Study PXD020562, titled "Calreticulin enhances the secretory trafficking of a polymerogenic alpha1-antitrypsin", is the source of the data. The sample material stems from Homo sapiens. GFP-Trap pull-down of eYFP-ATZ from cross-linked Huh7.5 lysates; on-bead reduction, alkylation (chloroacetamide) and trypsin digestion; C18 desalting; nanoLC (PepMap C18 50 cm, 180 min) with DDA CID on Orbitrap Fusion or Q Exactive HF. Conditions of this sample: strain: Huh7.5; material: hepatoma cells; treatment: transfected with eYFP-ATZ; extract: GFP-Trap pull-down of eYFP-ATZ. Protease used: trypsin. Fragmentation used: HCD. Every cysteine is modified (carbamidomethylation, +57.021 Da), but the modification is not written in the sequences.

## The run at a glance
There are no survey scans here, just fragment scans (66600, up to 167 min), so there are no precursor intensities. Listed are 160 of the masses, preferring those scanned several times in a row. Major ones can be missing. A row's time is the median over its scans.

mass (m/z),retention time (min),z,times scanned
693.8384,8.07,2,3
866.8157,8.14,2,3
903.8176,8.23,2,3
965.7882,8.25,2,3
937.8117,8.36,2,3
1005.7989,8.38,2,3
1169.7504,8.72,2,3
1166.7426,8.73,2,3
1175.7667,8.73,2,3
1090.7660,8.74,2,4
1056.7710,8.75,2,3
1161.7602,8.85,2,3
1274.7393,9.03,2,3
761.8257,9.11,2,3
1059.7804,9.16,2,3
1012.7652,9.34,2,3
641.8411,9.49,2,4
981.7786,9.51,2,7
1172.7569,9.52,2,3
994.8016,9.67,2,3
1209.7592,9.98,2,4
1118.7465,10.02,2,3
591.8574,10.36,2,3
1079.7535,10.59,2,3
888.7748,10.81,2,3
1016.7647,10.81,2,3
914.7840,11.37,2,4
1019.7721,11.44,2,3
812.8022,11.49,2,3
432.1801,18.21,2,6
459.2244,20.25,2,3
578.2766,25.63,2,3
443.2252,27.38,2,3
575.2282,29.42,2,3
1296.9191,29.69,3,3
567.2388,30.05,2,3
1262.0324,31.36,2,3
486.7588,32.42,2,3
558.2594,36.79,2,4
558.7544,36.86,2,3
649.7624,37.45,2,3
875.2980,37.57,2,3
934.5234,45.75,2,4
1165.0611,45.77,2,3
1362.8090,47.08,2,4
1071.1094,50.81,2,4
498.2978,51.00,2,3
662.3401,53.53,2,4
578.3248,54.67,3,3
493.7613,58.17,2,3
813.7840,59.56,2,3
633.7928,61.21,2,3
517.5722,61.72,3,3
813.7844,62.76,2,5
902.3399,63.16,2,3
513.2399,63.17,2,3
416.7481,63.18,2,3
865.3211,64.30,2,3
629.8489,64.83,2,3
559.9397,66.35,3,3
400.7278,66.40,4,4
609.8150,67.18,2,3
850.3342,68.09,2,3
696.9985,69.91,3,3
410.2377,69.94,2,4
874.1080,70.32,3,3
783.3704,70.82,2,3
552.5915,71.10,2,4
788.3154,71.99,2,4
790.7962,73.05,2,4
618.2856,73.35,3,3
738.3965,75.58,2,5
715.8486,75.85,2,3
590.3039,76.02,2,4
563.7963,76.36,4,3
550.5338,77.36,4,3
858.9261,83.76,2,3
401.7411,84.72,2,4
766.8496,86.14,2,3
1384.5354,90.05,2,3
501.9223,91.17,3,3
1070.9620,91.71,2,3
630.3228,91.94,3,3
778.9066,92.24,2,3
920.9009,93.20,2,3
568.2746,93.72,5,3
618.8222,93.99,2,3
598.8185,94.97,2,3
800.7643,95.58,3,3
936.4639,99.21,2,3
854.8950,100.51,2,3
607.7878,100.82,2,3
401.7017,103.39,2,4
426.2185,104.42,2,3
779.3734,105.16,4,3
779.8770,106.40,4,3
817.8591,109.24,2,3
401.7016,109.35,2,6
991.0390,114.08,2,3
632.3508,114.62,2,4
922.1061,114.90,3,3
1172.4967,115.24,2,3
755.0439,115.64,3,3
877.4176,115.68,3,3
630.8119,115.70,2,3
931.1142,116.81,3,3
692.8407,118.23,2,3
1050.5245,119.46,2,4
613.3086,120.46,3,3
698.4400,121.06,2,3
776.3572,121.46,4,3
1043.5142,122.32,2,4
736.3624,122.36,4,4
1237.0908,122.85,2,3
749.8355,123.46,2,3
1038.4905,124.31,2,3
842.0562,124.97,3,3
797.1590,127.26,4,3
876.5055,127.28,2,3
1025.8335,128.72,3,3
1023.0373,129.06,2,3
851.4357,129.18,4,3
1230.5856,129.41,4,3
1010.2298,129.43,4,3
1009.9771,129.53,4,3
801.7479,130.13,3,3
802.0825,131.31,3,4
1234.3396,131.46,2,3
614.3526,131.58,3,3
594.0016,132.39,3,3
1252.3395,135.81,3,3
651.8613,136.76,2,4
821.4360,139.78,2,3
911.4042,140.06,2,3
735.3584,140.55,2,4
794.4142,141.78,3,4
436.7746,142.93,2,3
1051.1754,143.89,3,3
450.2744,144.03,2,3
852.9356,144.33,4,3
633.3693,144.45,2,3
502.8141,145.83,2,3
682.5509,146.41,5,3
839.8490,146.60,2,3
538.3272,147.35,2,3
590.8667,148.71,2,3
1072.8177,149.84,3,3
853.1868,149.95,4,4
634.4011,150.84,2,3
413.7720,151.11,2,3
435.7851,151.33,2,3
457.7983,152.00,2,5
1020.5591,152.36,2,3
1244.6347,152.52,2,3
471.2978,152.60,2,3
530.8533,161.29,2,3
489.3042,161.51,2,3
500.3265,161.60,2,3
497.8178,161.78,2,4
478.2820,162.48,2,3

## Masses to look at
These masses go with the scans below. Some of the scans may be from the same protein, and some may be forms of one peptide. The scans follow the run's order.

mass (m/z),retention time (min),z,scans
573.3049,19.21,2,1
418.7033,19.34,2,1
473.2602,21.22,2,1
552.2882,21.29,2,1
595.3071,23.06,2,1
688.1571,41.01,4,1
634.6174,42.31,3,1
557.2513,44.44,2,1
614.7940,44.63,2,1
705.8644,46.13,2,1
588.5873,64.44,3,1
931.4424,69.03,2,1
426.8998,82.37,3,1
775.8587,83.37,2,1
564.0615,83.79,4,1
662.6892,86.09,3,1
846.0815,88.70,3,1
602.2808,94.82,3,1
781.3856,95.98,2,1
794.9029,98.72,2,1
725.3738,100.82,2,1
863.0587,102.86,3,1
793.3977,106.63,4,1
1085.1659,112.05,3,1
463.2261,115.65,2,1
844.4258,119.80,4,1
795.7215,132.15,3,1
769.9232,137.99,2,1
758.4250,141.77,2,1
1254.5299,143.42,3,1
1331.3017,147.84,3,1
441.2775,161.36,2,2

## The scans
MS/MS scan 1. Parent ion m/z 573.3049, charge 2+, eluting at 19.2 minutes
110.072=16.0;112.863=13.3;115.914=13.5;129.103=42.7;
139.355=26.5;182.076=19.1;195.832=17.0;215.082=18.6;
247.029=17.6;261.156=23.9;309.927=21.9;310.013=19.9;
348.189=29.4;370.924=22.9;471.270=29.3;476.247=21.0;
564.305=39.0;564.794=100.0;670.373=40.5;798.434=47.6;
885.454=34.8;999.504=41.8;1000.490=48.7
Assignment: RKGEAQQSNK 0.99
Protein: Cingulin (CGN, Q9P2M7)
Peak identities: {"129.103": "y1-H2O", "261.156": "y2", "348.189": "y3", "471.270": "b4", "476.247": "y4", "564.305": "p-H2O^2+", "564.794": "p-NH3^2+", "670.373": "b6", "798.434": "b7", "885.454": "b8", "999.504": "b9"}

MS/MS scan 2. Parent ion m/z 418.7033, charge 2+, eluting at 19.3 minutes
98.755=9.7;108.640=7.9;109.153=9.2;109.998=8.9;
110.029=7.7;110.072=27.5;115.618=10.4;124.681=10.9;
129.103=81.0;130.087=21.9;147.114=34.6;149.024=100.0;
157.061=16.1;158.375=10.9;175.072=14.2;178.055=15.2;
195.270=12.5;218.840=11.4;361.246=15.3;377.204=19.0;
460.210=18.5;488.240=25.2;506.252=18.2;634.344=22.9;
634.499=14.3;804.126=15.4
Assignment: SDKETEK 0.95
Protein: Cytoskeleton-associated protein 5 (CKAP5, Q14008)
Peak identities: {"129.103": "y1-H2O", "130.087": "y1-NH3", "147.114": "y1", "175.072": "a2", "377.204": "y3", "460.210": "b4", "488.240": "y4-H2O", "506.252": "y4", "634.344": "y5"}

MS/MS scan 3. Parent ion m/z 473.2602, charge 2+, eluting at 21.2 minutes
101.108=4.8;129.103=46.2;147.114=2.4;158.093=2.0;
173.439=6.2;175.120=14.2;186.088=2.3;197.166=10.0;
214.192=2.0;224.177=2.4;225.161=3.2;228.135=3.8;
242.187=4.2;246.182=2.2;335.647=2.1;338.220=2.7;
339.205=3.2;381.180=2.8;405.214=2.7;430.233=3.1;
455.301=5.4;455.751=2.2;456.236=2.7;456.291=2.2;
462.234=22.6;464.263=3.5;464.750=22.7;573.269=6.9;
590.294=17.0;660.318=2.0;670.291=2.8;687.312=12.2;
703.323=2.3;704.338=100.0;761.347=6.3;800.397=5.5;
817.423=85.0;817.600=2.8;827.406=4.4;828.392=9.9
Assignment: KLNQGTER 0.99
Protein: NADPH--cytochrome P450 reductase (POR, P16435)
Peak identities: {"101.108": "a1", "158.093": "y1-NH3", "175.120": "y1", "186.088": "QG internal", "214.192": "a2", "224.177": "b2-H2O", "225.161": "b2-NH3", "228.135": "LN internal", "242.187": "b2", "338.220": "b3-H2O", "339.205": "b3-NH3", "405.214": "y3", "462.234": "y4", "464.263": "p-H2O^2+", "464.750": "p-NH3^2+", "573.269": "y5-NH3", "590.294": "y5", "687.312": "y6-NH3", "704.338": "y6", "800.397": "y7-NH3", "817.423": "y7"}

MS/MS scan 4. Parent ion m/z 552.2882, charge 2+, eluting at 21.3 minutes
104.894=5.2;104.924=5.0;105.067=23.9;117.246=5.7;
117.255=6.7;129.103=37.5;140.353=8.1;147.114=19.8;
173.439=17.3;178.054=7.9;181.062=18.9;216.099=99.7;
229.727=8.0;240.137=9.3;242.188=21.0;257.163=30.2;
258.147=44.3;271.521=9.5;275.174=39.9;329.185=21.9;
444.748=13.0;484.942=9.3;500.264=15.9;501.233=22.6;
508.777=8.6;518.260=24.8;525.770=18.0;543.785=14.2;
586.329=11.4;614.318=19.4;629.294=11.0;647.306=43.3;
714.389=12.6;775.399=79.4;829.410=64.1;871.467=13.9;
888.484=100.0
Assignment: SQLKEQDQK 0.99
Protein: LIM domain only protein 7 (LMO7, Q8WWI1)
Peak identities: {"129.103": "y1-H2O", "147.114": "y1", "216.099": "b2", "242.188": "LK internal", "257.163": "y2-H2O", "258.147": "y2-NH3", "275.174": "y2", "329.185": "b3", "444.748": "y7^2+", "500.264": "y8-NH3^2+", "501.233": "y4-NH3", "508.777": "y8^2+", "518.260": "y4", "543.785": "p-NH3^2+", "586.329": "b5", "629.294": "y5-H2O", "647.306": "y5", "714.389": "b6", "775.399": "y6", "829.410": "b7", "871.467": "y7-NH3", "888.484": "y7"}

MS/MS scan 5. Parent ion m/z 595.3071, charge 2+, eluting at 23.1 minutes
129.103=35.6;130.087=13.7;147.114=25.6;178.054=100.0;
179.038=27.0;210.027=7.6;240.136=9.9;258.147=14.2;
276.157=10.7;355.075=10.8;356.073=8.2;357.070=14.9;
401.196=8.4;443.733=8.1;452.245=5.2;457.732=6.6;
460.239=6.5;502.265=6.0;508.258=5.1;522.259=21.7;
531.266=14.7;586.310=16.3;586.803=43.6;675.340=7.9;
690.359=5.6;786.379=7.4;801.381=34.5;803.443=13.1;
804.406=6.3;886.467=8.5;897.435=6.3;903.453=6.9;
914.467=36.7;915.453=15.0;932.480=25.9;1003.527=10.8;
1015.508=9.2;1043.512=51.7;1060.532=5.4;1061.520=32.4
Assignment: KEEREEIEK 0.99
Protein: LIM domain only protein 7 (LMO7, Q8WWI1)
Peak identities: {"129.103": "y1-H2O", "130.087": "y1-NH3", "147.114": "y1", "240.136": "b2-H2O", "258.147": "b2", "276.157": "y2", "401.196": "b6^2+", "457.732": "b7^2+", "522.259": "b8^2+", "531.266": "y8^2+", "586.310": "p-H2O^2+", "586.803": "p-NH3^2+", "801.381": "b6", "803.443": "y6", "886.467": "a7", "897.435": "b7-NH3", "914.467": "b7", "915.453": "y7-NH3", "932.480": "y7", "1015.508": "a8", "1043.512": "b8", "1061.520": "y8"}

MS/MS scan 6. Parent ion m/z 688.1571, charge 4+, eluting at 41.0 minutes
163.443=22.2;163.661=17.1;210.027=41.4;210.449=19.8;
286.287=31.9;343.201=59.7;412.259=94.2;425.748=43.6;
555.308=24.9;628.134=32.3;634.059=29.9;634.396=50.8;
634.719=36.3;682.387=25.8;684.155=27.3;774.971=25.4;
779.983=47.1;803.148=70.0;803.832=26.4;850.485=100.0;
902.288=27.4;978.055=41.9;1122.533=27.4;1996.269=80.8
Assignment: KDVPVKKPAGPSISKPAAKPAAAGAPPAK 0.60
Protein: Myosin light chain 6B (MYL6B, P14649), if the peptide is right
Peak identities: {"343.201": "b3", "412.259": "y4", "425.748": "y10^2+", "634.059": "b19^3+", "634.396": "b19^3+ isotope", "682.387": "y8", "803.148": "y26^3+", "850.485": "y10", "978.055": "y22^2+"}

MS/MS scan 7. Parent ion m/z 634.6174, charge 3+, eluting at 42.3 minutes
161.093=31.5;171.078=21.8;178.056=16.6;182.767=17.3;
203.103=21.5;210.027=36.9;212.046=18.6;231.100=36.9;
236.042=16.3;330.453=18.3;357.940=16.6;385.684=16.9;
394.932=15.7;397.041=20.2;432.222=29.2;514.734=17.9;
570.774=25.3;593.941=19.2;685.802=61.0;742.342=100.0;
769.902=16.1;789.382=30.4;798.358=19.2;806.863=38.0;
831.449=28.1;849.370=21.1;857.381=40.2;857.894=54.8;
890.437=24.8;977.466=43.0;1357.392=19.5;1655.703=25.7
Assignment: STTELDDYSTNKN(+0.98)GNNK 0.85 / STTELDDYSTN(+0.98)KNGNNK 0.10
The site of the modification is ambiguous.
Protein: LIM domain only protein 7 (LMO7, Q8WWI1)
Peak identities for the leading candidate: {"161.093": "a2", "171.078": "b2-H2O", "203.103": "TT internal", "231.100": "TE internal", "432.222": "y4", "570.774": "y10^2+", "685.802": "y12^2+", "742.342": "y13^2+", "789.382": "y7", "798.358": "y14-NH3^2+", "806.863": "y14^2+", "857.381": "y15^2+", "890.437": "y8", "977.466": "y9"}

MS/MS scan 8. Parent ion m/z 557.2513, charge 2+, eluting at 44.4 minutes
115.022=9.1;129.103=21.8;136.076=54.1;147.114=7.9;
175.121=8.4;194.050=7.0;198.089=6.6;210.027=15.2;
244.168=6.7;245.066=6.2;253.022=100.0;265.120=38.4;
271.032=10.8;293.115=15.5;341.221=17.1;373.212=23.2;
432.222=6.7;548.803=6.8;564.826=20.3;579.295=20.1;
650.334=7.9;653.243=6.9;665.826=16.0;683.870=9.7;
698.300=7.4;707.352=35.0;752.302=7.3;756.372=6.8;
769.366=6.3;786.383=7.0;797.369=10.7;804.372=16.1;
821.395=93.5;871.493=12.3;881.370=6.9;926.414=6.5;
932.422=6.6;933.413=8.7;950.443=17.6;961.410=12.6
Assignment: YENGAFQER 0.99
Protein: Thymidylate kinase (DTYMK, P23919)
Peak identities: {"136.076": "immonium Y", "175.121": "y1", "265.120": "a2", "293.115": "b2", "432.222": "y3", "579.295": "y4", "650.334": "y5", "707.352": "y6", "804.372": "y7-NH3", "821.395": "y7", "932.422": "y8-H2O", "933.413": "y8-NH3", "950.443": "y8"}

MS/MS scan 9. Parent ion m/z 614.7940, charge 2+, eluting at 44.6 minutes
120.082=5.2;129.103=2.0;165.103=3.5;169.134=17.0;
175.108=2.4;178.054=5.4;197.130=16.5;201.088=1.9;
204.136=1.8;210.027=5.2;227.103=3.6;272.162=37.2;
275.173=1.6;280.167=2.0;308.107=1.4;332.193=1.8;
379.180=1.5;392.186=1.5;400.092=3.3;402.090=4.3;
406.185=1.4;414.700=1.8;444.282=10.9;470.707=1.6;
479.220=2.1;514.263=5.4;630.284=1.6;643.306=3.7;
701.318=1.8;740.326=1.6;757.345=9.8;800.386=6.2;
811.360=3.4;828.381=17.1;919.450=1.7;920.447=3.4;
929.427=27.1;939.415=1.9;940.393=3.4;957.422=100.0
Assignment: LREDENAEPVG 0.99
Protein: Drebrin (DBN1, Q16643)
Peak identities: {"169.134": "PV-CO internal", "175.108": "y2", "197.130": "PV internal", "201.088": "AE internal", "227.103": "EP internal", "272.162": "y3", "379.180": "b6^2+", "406.185": "b7-NH3^2+", "414.700": "b7^2+", "470.707": "b8-NH3^2+", "479.220": "b8^2+", "514.263": "b4", "643.306": "b5", "740.326": "b6-NH3", "757.345": "b6", "800.386": "a7", "811.360": "b7-NH3", "828.381": "b7", "939.415": "b8-H2O", "940.393": "b8-NH3", "957.422": "b8"}

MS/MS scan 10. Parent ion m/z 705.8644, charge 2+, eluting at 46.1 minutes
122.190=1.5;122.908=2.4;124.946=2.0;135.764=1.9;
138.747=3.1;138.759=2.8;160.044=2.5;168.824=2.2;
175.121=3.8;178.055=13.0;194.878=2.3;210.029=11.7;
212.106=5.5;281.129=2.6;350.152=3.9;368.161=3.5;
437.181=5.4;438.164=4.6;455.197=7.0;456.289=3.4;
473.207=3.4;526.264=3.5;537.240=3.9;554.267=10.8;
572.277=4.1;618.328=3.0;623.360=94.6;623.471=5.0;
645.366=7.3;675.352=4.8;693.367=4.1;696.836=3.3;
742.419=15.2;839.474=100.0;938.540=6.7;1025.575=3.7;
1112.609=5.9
Assignment: NPSSSVPPPSAGSVK 0.99
Protein: LIM domain only protein 7 (LMO7, Q8WWI1)
Peak identities: {"212.106": "b2", "281.129": "b3-H2O", "368.161": "b4-H2O", "455.197": "b5-H2O", "473.207": "b5", "554.267": "b6-H2O", "572.277": "b6", "645.366": "y7", "742.419": "y8", "839.474": "y9", "938.540": "y10", "1025.575": "y11", "1112.609": "y12"}

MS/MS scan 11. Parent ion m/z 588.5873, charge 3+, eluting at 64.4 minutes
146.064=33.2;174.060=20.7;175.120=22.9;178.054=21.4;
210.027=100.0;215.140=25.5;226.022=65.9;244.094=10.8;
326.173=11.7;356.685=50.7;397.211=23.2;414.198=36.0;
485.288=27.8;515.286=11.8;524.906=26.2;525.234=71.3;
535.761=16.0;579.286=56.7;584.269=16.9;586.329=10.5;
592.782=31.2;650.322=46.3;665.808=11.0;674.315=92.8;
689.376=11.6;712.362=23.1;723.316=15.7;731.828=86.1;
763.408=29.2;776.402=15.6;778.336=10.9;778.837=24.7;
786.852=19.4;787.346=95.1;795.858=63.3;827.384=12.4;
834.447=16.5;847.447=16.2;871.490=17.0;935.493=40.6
Assignment: (+26.02)-M(+15.99)QDYNKDDMSYRR 0.90
Protein: LIM domain only protein 7 (LMO7, Q8WWI1)
Peak identities: {"146.064": "a1", "174.060": "b1", "175.120": "y1", "244.094": "QD internal", "356.685": "y5^2+", "414.198": "y6^2+", "535.761": "y8^2+", "584.269": "y9-NH3^2+", "592.782": "y9^2+", "674.315": "y10^2+", "712.362": "y5", "723.316": "y11-NH3^2+", "731.828": "y11^2+", "786.852": "y12-H2O^2+", "787.346": "y12-NH3^2+", "795.858": "y12^2+", "827.384": "y6"}

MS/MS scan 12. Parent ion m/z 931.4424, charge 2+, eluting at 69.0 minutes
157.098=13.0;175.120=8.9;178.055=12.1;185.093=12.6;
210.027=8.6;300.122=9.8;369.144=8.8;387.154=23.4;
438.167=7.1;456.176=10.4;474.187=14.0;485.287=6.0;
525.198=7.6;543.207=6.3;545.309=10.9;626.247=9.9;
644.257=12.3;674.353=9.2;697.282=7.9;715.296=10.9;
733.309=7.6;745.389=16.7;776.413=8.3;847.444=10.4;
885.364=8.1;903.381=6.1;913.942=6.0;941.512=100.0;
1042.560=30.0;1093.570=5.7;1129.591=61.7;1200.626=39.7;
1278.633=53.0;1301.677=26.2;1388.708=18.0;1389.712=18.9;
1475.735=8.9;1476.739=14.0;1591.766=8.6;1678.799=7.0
Assignment: SPSDSSTASTPVAEQIER 0.99
Protein: Drebrin (DBN1, Q16643)
Peak identities: {"157.098": "a2", "175.120": "y1", "185.093": "b2", "300.122": "PSD internal", "369.144": "b4-H2O", "387.154": "b4", "456.176": "b5-H2O", "474.187": "b5", "543.207": "b6-H2O", "545.309": "y4", "644.257": "b7-H2O", "674.353": "y5", "715.296": "b8-H2O", "733.309": "b8", "745.389": "y6", "903.381": "b10-H2O", "941.512": "y8", "1042.560": "y9", "1129.591": "y10", "1200.626": "y11", "1301.677": "y12", "1388.708": "y13", "1389.712": "y13 isotope", "1475.735": "y14", "1476.739": "y14 isotope"}

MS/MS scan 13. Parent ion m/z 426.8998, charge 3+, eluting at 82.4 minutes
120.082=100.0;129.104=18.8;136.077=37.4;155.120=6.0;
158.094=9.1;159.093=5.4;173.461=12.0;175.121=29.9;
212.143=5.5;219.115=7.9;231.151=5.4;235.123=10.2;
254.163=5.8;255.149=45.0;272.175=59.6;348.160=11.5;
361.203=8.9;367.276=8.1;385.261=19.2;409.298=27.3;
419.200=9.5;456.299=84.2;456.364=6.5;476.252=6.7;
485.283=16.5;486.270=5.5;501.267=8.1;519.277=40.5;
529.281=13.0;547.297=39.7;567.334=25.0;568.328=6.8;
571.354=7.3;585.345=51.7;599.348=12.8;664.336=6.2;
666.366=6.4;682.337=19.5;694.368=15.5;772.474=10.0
Assignment: KFAEAFEAIPR 0.99
Protein: T-complex protein 1 subunit theta (CCT8, P50990)
Peak identities: {"120.082": "immonium F", "158.094": "y1-NH3", "175.121": "y1", "219.115": "FA internal", "254.163": "y2-H2O", "255.149": "y2-NH3", "272.175": "y2", "348.160": "FAE internal", "385.261": "y3", "419.200": "FAEA internal", "456.299": "y4", "476.252": "b4", "529.281": "b5-H2O", "547.297": "b5", "567.334": "y5-H2O", "585.345": "y5", "666.366": "a6", "694.368": "b6"}

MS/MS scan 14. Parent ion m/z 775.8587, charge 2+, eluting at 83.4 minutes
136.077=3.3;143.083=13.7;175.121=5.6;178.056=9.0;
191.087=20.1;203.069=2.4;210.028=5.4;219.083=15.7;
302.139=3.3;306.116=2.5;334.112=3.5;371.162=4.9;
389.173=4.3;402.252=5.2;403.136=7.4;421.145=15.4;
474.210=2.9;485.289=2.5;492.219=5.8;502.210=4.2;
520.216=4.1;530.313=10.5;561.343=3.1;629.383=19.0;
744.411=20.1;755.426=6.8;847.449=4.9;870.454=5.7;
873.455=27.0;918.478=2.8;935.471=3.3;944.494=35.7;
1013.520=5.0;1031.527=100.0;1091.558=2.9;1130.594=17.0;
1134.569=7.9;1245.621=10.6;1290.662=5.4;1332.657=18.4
Assignment: SMSDVSAEDVQNLR 0.99
Protein: LIM domain only protein 7 (LMO7, Q8WWI1)
Peak identities: {"175.121": "y1", "191.087": "a2", "203.069": "SD internal", "219.083": "b2", "302.139": "SDV internal", "306.116": "b3", "334.112": "MSD internal", "389.173": "SDVS internal", "402.252": "y3", "403.136": "b4-H2O", "421.145": "b4", "492.219": "a5", "520.216": "b5", "530.313": "y4", "629.383": "y5", "744.411": "y6", "873.455": "y7", "944.494": "y8", "1013.520": "y9-H2O", "1031.527": "y9", "1130.594": "y10", "1245.621": "y11", "1332.657": "y12"}

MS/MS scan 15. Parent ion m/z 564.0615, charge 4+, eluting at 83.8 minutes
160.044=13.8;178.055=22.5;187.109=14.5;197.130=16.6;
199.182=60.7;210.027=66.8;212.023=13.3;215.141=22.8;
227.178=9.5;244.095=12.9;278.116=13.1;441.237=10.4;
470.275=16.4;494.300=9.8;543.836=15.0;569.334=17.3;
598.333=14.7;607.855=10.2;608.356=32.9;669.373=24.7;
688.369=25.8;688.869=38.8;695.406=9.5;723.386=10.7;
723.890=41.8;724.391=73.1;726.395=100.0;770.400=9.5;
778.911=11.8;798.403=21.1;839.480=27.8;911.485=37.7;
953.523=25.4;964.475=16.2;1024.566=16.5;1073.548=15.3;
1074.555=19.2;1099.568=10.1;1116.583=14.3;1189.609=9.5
Assignment: IINEVKPTEIYNLGAQSHVK 0.99
Protein: GDP-mannose 4,6 dehydratase (GMDS, O60547)
Peak identities: {"199.182": "a2", "227.178": "b2", "441.237": "PTEI internal", "470.275": "y4", "569.334": "b5", "598.333": "y5", "669.373": "y6", "726.395": "y7", "770.400": "y14-NH3^2+", "778.911": "y14^2+", "839.480": "y8", "953.523": "y9", "1024.566": "b9", "1099.568": "y10-NH3", "1116.583": "y10"}

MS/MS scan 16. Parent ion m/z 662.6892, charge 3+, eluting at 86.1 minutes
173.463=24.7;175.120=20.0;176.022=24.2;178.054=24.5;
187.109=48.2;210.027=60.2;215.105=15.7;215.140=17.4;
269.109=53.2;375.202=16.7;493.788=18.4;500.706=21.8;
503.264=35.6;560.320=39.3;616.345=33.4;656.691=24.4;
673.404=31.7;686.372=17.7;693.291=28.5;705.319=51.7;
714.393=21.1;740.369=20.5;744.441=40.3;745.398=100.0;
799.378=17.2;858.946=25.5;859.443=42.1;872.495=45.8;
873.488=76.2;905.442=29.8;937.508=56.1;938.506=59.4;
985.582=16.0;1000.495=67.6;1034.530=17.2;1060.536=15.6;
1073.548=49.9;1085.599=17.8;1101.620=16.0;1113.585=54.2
Assignment: ELLRTQ(+0.98)EELKELQAER 0.80
Protein: Cingulin (CGN, Q9P2M7), if the peptide is right
Peak identities: {"175.120": "y1", "215.140": "a2", "375.202": "y3", "493.788": "y8^2+", "503.264": "y4", "616.345": "y5", "656.691": "p-H2O^3+", "745.398": "y6", "873.488": "y7", "1000.495": "b8", "1113.585": "b9"}

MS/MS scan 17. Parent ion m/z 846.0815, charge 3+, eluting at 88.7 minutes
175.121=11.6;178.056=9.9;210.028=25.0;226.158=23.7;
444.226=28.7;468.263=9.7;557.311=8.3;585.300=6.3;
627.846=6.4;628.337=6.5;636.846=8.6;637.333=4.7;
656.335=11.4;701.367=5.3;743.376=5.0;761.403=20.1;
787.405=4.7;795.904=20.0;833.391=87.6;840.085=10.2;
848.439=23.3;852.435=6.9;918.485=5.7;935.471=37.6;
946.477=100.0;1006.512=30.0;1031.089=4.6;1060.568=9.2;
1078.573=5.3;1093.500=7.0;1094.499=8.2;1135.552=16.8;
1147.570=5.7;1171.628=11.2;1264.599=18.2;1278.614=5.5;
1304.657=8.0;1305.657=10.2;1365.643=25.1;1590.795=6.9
Assignment: RPVDSYDIPKTEEASSGFLPGDR 0.99
Protein: LIM domain only protein 7 (LMO7, Q8WWI1)
Peak identities: {"175.121": "y1", "226.158": "PK internal", "444.226": "y4", "468.263": "b4", "557.311": "y5", "585.300": "PKTEE internal", "636.846": "b11^2+", "656.335": "PKTEEA internal", "701.367": "b12^2+", "761.403": "y7", "795.904": "y15^2+", "833.391": "b7", "840.085": "p-H2O^3+", "848.439": "y8", "918.485": "a8", "935.471": "y9", "946.477": "b8", "1006.512": "y10", "1135.552": "y11", "1171.628": "b10", "1264.599": "y12", "1365.643": "y13", "1590.795": "y15"}

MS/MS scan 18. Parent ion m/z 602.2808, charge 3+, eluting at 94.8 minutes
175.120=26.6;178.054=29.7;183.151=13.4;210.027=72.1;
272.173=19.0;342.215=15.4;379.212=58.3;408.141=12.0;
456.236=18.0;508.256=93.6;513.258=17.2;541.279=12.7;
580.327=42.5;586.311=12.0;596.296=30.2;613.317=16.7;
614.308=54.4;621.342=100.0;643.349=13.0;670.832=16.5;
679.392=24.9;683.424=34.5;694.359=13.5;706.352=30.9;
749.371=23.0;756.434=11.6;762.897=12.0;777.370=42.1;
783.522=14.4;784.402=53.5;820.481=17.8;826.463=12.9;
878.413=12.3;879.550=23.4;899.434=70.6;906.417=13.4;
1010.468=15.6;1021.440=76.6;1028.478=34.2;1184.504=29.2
Assignment: NRGQGTYEDYLEGFR 0.99
Protein: Myosin light chain 6B (MYL6B, P14649)
Peak identities: {"175.120": "y1", "379.212": "y3", "408.141": "YED internal", "456.236": "b4", "508.256": "y4", "513.258": "b5", "586.311": "a6", "596.296": "b6-H2O", "614.308": "b6", "621.342": "y5", "749.371": "a7", "777.370": "b7", "784.402": "y6", "899.434": "y7", "906.417": "b8", "1010.468": "y8-H2O", "1021.440": "b9", "1028.478": "y8", "1184.504": "b10"}

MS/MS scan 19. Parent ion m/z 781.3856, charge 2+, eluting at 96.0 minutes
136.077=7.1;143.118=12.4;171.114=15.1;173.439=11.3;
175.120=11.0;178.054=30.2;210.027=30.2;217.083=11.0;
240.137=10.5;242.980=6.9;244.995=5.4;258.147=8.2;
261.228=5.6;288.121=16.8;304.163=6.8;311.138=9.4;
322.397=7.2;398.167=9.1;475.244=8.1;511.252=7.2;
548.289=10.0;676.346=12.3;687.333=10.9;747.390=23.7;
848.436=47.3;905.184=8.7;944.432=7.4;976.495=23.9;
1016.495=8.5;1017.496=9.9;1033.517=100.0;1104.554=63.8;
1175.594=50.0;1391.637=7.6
Assignment: GLSEAAGQTAQMLER 0.99
Protein: Chromosome-associated kinesin KIF4A (KIF4A, O95239)
Peak identities: {"143.118": "a2", "171.114": "b2", "175.120": "y1", "217.083": "SE internal", "240.137": "b3-H2O", "258.147": "b3", "288.121": "SEA internal", "304.163": "y2", "511.252": "b6-H2O", "548.289": "y4", "676.346": "y5", "687.333": "y13-H2O^2+", "747.390": "y6", "848.436": "y7", "976.495": "y8", "1016.495": "y9-NH3", "1017.496": "y9-NH3 isotope", "1033.517": "y9", "1104.554": "y10", "1175.594": "y11"}

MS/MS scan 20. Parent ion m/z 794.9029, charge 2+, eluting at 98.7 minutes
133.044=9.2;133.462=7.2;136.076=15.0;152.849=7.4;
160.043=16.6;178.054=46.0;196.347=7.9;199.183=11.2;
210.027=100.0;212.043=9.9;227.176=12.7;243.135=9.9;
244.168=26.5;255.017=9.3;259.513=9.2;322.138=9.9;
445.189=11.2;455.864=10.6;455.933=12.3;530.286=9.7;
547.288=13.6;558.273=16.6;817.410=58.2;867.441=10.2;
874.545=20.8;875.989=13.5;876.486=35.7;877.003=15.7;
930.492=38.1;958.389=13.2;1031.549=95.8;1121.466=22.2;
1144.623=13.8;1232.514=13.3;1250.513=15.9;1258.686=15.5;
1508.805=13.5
Assignment: LGCNITISEDITPR 0.90
Protein: AMSH-like protease (STAMBPL1, Q96FJ0)
Peak identities: {"133.044": "immonium C(cam)", "445.189": "b4", "558.273": "b5", "817.410": "y7", "930.492": "y8", "1031.549": "y9", "1144.623": "y10"}

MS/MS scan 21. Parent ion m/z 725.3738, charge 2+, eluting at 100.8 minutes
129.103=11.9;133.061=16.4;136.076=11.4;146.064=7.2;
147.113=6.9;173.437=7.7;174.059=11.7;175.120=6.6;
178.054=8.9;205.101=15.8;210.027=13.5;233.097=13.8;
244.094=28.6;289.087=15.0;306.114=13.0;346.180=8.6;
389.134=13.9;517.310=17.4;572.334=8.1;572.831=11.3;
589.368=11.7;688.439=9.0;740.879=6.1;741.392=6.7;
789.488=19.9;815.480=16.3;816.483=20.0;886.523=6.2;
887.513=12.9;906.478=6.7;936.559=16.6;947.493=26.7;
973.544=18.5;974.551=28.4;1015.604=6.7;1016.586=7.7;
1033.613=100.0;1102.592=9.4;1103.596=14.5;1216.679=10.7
Assignment: (+42.01)-MDQPFTVNSLKK 0.99
Protein: AMSH-like protease (STAMBPL1, Q96FJ0)
Peak identities: {"129.103": "y1-H2O", "146.064": "a1", "147.113": "y1", "174.059": "b1", "244.094": "DQ internal", "289.087": "b2", "517.310": "y9^2+", "572.831": "y10-NH3^2+", "589.368": "y5", "688.439": "y6", "789.488": "y7", "936.559": "y8", "1015.604": "y9-H2O", "1016.586": "y9-NH3", "1033.613": "y9"}
Likely co-fragmented peptide: TMLESAGGLIQTAR/2 at m/z 724.38, with y1 175.120, b2 233.097, b3 346.180, y8 815.480, y10 973.544, y11 1102.592

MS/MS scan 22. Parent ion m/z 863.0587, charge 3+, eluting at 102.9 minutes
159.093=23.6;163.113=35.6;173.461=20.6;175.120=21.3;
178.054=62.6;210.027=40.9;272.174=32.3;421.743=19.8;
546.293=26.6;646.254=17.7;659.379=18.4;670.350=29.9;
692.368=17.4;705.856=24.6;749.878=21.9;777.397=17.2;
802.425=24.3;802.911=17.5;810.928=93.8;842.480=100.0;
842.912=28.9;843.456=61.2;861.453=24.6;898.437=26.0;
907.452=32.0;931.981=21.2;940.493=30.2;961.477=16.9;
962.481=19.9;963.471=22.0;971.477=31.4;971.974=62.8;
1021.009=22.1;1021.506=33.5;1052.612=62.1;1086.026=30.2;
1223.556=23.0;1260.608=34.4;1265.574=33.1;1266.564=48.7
Assignment: AADCEVEQWDSDEPIPAKELER 0.90
Protein: Glyoxylate reductase/hydroxypyruvate reductase (GRHPR, Q9UBQ7)
Peak identities: {"159.093": "immonium W", "175.120": "y1", "421.743": "y7^2+", "546.293": "y4", "646.254": "b6", "692.368": "y12^2+", "749.878": "y13^2+", "842.480": "y7", "842.912": "y14^2+", "898.437": "y15-NH3^2+", "971.477": "y16^2+", "971.974": "y16^2+ isotope", "1021.009": "y17^2+", "1021.506": "y17^2+ isotope", "1052.612": "y9"}

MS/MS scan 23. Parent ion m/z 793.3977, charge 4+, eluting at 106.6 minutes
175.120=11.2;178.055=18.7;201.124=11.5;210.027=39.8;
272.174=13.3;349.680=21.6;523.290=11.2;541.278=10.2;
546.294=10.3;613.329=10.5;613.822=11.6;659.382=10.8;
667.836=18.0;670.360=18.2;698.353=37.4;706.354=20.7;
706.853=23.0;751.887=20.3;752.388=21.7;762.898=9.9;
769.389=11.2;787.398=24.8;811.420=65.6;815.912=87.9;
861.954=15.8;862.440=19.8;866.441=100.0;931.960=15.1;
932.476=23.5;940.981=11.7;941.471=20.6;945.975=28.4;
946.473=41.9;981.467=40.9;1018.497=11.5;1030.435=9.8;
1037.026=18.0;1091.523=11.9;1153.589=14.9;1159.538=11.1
Assignment: RLEWLQQHGGEPAAGPYLSVDPAPPAEER 0.90
Protein: Deoxyhypusine hydroxylase (DOHH, Q9BU89)
Peak identities: {"175.120": "y1", "201.124": "LS internal", "349.680": "y6^2+", "546.294": "b8^2+", "667.836": "b11^2+", "698.353": "y6", "751.887": "b13^2+", "752.388": "b13^2+ isotope", "769.389": "y7", "787.398": "b14^2+", "815.912": "b15^2+", "866.441": "y8", "945.975": "b17^2+", "946.473": "b17^2+ isotope", "981.467": "y9", "1037.026": "b19-H2O^2+"}

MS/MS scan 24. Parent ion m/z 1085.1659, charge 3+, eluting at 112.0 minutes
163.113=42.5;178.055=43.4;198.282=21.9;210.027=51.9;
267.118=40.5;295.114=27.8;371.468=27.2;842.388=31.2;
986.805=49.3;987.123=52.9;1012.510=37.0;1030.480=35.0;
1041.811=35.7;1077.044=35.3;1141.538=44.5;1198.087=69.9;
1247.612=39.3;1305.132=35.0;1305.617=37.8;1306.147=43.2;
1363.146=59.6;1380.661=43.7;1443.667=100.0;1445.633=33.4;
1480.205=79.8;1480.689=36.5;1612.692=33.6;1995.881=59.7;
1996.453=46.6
Assignment: MYSFDDVLEEGKRPPTMTVSEASYQSER selected as M+1 0.60
Protein: LIM domain only protein 7 (LMO7, Q8WWI1), if the peptide is right
Peak identities: {"267.118": "a2", "295.114": "b2", "986.805": "y26^3+", "1012.510": "y18^2+", "1141.538": "y20^2+", "1198.087": "y21^2+", "1247.612": "y22^2+", "1305.132": "y23^2+"}

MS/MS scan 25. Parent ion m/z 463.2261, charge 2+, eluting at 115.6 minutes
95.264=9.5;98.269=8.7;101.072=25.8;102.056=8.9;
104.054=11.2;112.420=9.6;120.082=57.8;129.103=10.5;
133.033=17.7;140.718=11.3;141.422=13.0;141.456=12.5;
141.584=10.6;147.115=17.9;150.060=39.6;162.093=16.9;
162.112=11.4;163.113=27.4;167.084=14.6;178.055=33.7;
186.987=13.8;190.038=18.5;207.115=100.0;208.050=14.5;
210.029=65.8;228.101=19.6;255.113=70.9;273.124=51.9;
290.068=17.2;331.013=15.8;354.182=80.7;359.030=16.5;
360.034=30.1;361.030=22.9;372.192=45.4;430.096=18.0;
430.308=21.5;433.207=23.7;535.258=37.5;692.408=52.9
Assignment: no confident match

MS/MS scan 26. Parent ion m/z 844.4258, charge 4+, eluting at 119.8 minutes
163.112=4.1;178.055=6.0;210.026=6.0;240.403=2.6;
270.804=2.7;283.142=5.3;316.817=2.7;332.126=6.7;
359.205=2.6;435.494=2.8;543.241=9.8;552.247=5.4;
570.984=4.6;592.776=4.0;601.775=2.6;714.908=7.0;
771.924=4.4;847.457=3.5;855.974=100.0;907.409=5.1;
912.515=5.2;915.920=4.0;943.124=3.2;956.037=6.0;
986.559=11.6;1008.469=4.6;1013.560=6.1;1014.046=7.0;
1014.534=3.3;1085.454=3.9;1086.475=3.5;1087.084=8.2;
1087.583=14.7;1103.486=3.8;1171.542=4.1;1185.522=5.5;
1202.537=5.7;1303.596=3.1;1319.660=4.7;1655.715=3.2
Assignment: QYQHGSVSDTVFDSIPANPALLTYPRPGTSR 0.60
Protein: Plakophilin-2 (PKP2, Q99959), if the peptide is right
Peak identities: {"283.142": "PAN internal", "543.241": "b10-H2O^2+", "552.247": "b10^2+", "570.984": "y16^3+", "592.776": "b11-H2O^2+", "601.775": "b11^2+", "714.908": "y13^2+", "771.924": "y14^2+", "847.457": "y16-NH3^2+", "855.974": "y16^2+", "912.515": "y17^2+", "956.037": "y18^2+", "1013.560": "y19^2+", "1087.084": "y20^2+", "1087.583": "y20^2+ isotope", "1103.486": "b10", "1185.522": "b11-NH3", "1202.537": "b11"}

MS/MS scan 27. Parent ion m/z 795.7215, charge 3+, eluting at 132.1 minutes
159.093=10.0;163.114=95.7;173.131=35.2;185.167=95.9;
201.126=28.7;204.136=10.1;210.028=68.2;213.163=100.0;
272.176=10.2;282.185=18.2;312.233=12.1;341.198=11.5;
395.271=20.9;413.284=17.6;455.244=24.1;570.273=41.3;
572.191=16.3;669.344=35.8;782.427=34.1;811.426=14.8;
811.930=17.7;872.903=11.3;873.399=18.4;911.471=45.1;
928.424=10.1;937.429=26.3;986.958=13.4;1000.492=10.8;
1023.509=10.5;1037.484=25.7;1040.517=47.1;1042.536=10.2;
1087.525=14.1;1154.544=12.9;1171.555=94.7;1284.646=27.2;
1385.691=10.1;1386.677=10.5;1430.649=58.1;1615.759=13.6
Assignment: VLVTVEEDDTIMEELVDNHGK 0.99
Protein: N-acetylneuraminate-9-phosphate synthase (NANS, Q9NR45)
Peak identities: {"173.131": "VT-CO internal", "185.167": "a2", "201.126": "VT internal", "204.136": "y2", "213.163": "b2", "312.233": "b3", "341.198": "y3", "395.271": "b4-H2O", "413.284": "b4", "455.244": "y4", "570.273": "y5", "669.344": "y6", "782.427": "y7", "872.903": "y15^2+", "873.399": "y15^2+ isotope", "911.471": "y8", "928.424": "y16-H2O^2+", "937.429": "y16^2+", "986.958": "y17^2+", "1000.492": "b9", "1037.484": "y18^2+", "1040.517": "y9", "1171.555": "y10", "1284.646": "y11", "1385.691": "y12", "1615.759": "y14"}

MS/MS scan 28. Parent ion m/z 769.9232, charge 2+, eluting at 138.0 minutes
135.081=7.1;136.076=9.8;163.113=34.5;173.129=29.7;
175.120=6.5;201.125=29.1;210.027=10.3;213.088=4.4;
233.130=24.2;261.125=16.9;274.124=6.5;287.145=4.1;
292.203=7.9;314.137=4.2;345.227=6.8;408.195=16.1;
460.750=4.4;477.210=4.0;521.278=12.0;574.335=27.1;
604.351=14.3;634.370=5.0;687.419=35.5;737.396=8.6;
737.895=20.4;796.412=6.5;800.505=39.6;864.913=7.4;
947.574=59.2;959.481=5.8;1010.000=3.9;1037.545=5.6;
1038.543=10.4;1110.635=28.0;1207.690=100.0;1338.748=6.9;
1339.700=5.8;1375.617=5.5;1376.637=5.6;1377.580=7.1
Assignment: SLMPYFLLTQAVR 0.99
Protein: 26S proteasome non-ATPase regulatory subunit 3 (PSMD3, O43242)
Peak identities: {"136.076": "immonium Y", "173.129": "a2", "175.120": "y1", "201.125": "b2", "233.130": "PY-CO internal", "261.125": "PY internal", "345.227": "y3", "408.195": "PYF internal", "521.278": "PYFL internal", "574.335": "y5", "604.351": "y10^2+", "687.419": "y6", "800.505": "y7", "947.574": "y8", "1110.635": "y9", "1207.690": "y10"}

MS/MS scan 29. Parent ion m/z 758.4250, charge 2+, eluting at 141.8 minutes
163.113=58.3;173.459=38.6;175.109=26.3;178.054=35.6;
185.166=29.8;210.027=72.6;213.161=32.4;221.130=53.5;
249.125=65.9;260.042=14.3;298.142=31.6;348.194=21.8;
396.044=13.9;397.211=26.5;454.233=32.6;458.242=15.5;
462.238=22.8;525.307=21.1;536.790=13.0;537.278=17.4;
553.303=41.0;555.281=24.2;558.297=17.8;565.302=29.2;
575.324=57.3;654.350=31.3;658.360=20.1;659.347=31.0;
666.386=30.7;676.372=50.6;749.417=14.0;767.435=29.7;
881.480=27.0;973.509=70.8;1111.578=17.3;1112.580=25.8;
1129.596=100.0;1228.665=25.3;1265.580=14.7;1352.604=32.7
Assignment: TFVNITPAEVGVLVG 0.99
Protein: Profilin-1 (PFN1, P07737)
Peak identities: {"175.109": "y2", "185.166": "VL-CO internal", "213.161": "VL internal", "221.130": "a2", "249.125": "b2", "298.142": "PAE internal", "348.194": "b3", "397.211": "PAEV internal", "454.233": "PAEVG internal", "462.238": "b4", "553.303": "PAEVGV internal", "558.297": "b5-NH3", "575.324": "b5", "658.360": "b6-H2O", "659.347": "b6-NH3", "676.372": "b6", "749.417": "p-H2O^2+", "973.509": "b9", "1111.578": "b11-H2O", "1129.596": "b11", "1228.665": "b12"}

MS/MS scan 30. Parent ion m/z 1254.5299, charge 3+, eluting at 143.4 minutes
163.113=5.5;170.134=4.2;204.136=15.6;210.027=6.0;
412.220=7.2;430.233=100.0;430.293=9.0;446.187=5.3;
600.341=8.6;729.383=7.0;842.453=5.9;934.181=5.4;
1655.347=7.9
Assignment: SSGDVLETFNFLENADDSDEDEENDMIEGIPEGK selected as M+1 0.35 / SSGDVLETFN(+0.98)FLENADDSDEDEENDMIEGIPEGK 0.10 / SSGDVLETFNFLEN(+0.98)ADDSDEDEENDMIEGIPEGK 0.10 / SSGDVLETFNFLENADDSDEDEEN(+0.98)DMIEGIPEGK 0.10
Deamidation and a 13C precursor both add about 1 Da.
Protein: Striatin-3 (STRN3, Q13033), if the peptide is right
Peak identities for the leading candidate: {"204.136": "y2", "412.220": "y4-H2O", "430.233": "y4", "446.187": "b5", "600.341": "y6", "729.383": "y7"}

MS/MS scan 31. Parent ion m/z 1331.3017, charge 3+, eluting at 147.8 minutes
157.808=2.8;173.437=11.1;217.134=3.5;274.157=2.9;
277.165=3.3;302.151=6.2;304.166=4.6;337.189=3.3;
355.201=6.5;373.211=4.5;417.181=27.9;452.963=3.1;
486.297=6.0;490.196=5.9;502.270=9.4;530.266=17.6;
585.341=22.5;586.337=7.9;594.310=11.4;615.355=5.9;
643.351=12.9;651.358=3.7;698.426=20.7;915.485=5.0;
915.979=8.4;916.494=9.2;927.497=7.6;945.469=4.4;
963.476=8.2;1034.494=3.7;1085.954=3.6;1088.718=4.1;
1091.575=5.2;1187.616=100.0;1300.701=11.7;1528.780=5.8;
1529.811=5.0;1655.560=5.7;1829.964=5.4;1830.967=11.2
Assignment: TLSAISSSTDPTSYDGFGPFMPGFDIIPYNDLPALER 0.90
Protein: Ornithine aminotransferase, mitochondrial (OAT, P04181)
Peak identities: {"302.151": "FGP internal", "304.166": "y2", "355.201": "b4-H2O", "373.211": "b4", "417.181": "PGFD internal", "486.297": "b5", "490.196": "PYND internal", "530.266": "PGFDI internal", "585.341": "y5", "594.310": "y10^2+", "643.351": "PGFDII internal", "698.426": "y6", "915.485": "y16^2+", "915.979": "y16^2+ isotope", "927.497": "y8", "945.469": "b10-H2O", "963.476": "b10", "1187.616": "y10", "1300.701": "y11", "1829.964": "y16", "1830.967": "y16 isotope"}

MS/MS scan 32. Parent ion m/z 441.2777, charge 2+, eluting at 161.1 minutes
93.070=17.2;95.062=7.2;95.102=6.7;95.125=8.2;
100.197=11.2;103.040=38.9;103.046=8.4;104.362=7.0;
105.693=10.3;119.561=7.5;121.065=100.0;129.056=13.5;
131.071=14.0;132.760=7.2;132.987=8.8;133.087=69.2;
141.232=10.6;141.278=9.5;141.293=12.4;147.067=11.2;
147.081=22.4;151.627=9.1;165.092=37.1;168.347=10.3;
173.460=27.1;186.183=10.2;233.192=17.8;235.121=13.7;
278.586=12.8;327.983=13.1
Assignment: not identified

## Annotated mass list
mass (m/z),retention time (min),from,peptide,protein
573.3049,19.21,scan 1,RKGEAQQSNK,CGN
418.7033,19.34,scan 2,SDKETEK,CKAP5
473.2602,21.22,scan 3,KLNQGTER,POR
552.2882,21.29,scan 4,SQLKEQDQK,LMO7
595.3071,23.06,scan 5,KEEREEIEK,LMO7
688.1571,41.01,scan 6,KDVPVKKPAGPSISKPAAKPAAAGAPPAK (uncertain),"MYL6B, if the peptide is right"
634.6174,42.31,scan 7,STTELDDYSTNKN(+0.98)GNNK (site uncertain),LMO7
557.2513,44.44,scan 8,YENGAFQER,DTYMK
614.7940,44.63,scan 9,LREDENAEPVG,DBN1
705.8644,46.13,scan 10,NPSSSVPPPSAGSVK,LMO7
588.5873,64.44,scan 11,(+26.02)-M(+15.99)QDYNKDDMSYRR,LMO7
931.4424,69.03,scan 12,SPSDSSTASTPVAEQIER,DBN1
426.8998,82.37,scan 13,KFAEAFEAIPR,CCT8
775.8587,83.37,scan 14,SMSDVSAEDVQNLR,LMO7
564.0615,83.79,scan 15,IINEVKPTEIYNLGAQSHVK,GMDS
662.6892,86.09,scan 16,ELLRTQ(+0.98)EELKELQAER (uncertain),"CGN, if the peptide is right"
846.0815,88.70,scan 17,RPVDSYDIPKTEEASSGFLPGDR,LMO7
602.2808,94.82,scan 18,NRGQGTYEDYLEGFR,MYL6B
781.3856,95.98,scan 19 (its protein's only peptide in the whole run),GLSEAAGQTAQMLER,KIF4A (rests on one peptide)
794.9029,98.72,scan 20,LGCNITISEDITPR,STAMBPL1
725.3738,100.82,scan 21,(+42.01)-MDQPFTVNSLKK,STAMBPL1
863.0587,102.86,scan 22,AADCEVEQWDSDEPIPAKELER,GRHPR
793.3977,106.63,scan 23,RLEWLQQHGGEPAAGPYLSVDPAPPAEER,DOHH
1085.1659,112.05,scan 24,MYSFDDVLEEGKRPPTMTVSEASYQSER selected as M+1 (uncertain),"LMO7, if the peptide is right"
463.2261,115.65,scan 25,not assigned,-
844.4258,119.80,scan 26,QYQHGSVSDTVFDSIPANPALLTYPRPGTSR (uncertain),"PKP2, if the peptide is right"
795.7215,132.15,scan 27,VLVTVEEDDTIMEELVDNHGK,NANS
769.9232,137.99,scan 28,SLMPYFLLTQAVR,PSMD3
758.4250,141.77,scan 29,TFVNITPAEVGVLVG,PFN1
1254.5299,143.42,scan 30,SSGDVLETFNFLENADDSDEDEENDMIEGIPEGK selected as M+1 (only a guess),"STRN3, if the peptide is right"
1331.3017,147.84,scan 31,TLSAISSSTDPTSYDGFGPFMPGFDIIPYNDLPALER,OAT
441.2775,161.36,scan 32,not assigned,-

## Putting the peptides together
- Scans 4, 5, 7, 10, 11, 14 and 17: 7 peptides of LIM domain only protein 7 (LMO7, Q8WWI1). These scans cover residues 286-298, 704-717, 729-737, 760-768, 1396-1418, 1423-1439 and 1561-1575 of its 1683 residues. Scan 24 may belong here too.
- Scans 9 and 12: 2 peptides of Drebrin (DBN1, Q16643). These scans cover residues 150-160 and 337-354 of its 649 residues.
- Scans 20 and 21: 2 peptides of AMSH-like protease (STAMBPL1, Q96FJ0). These scans cover residues 1-12 and 36-49 of its 436 residues.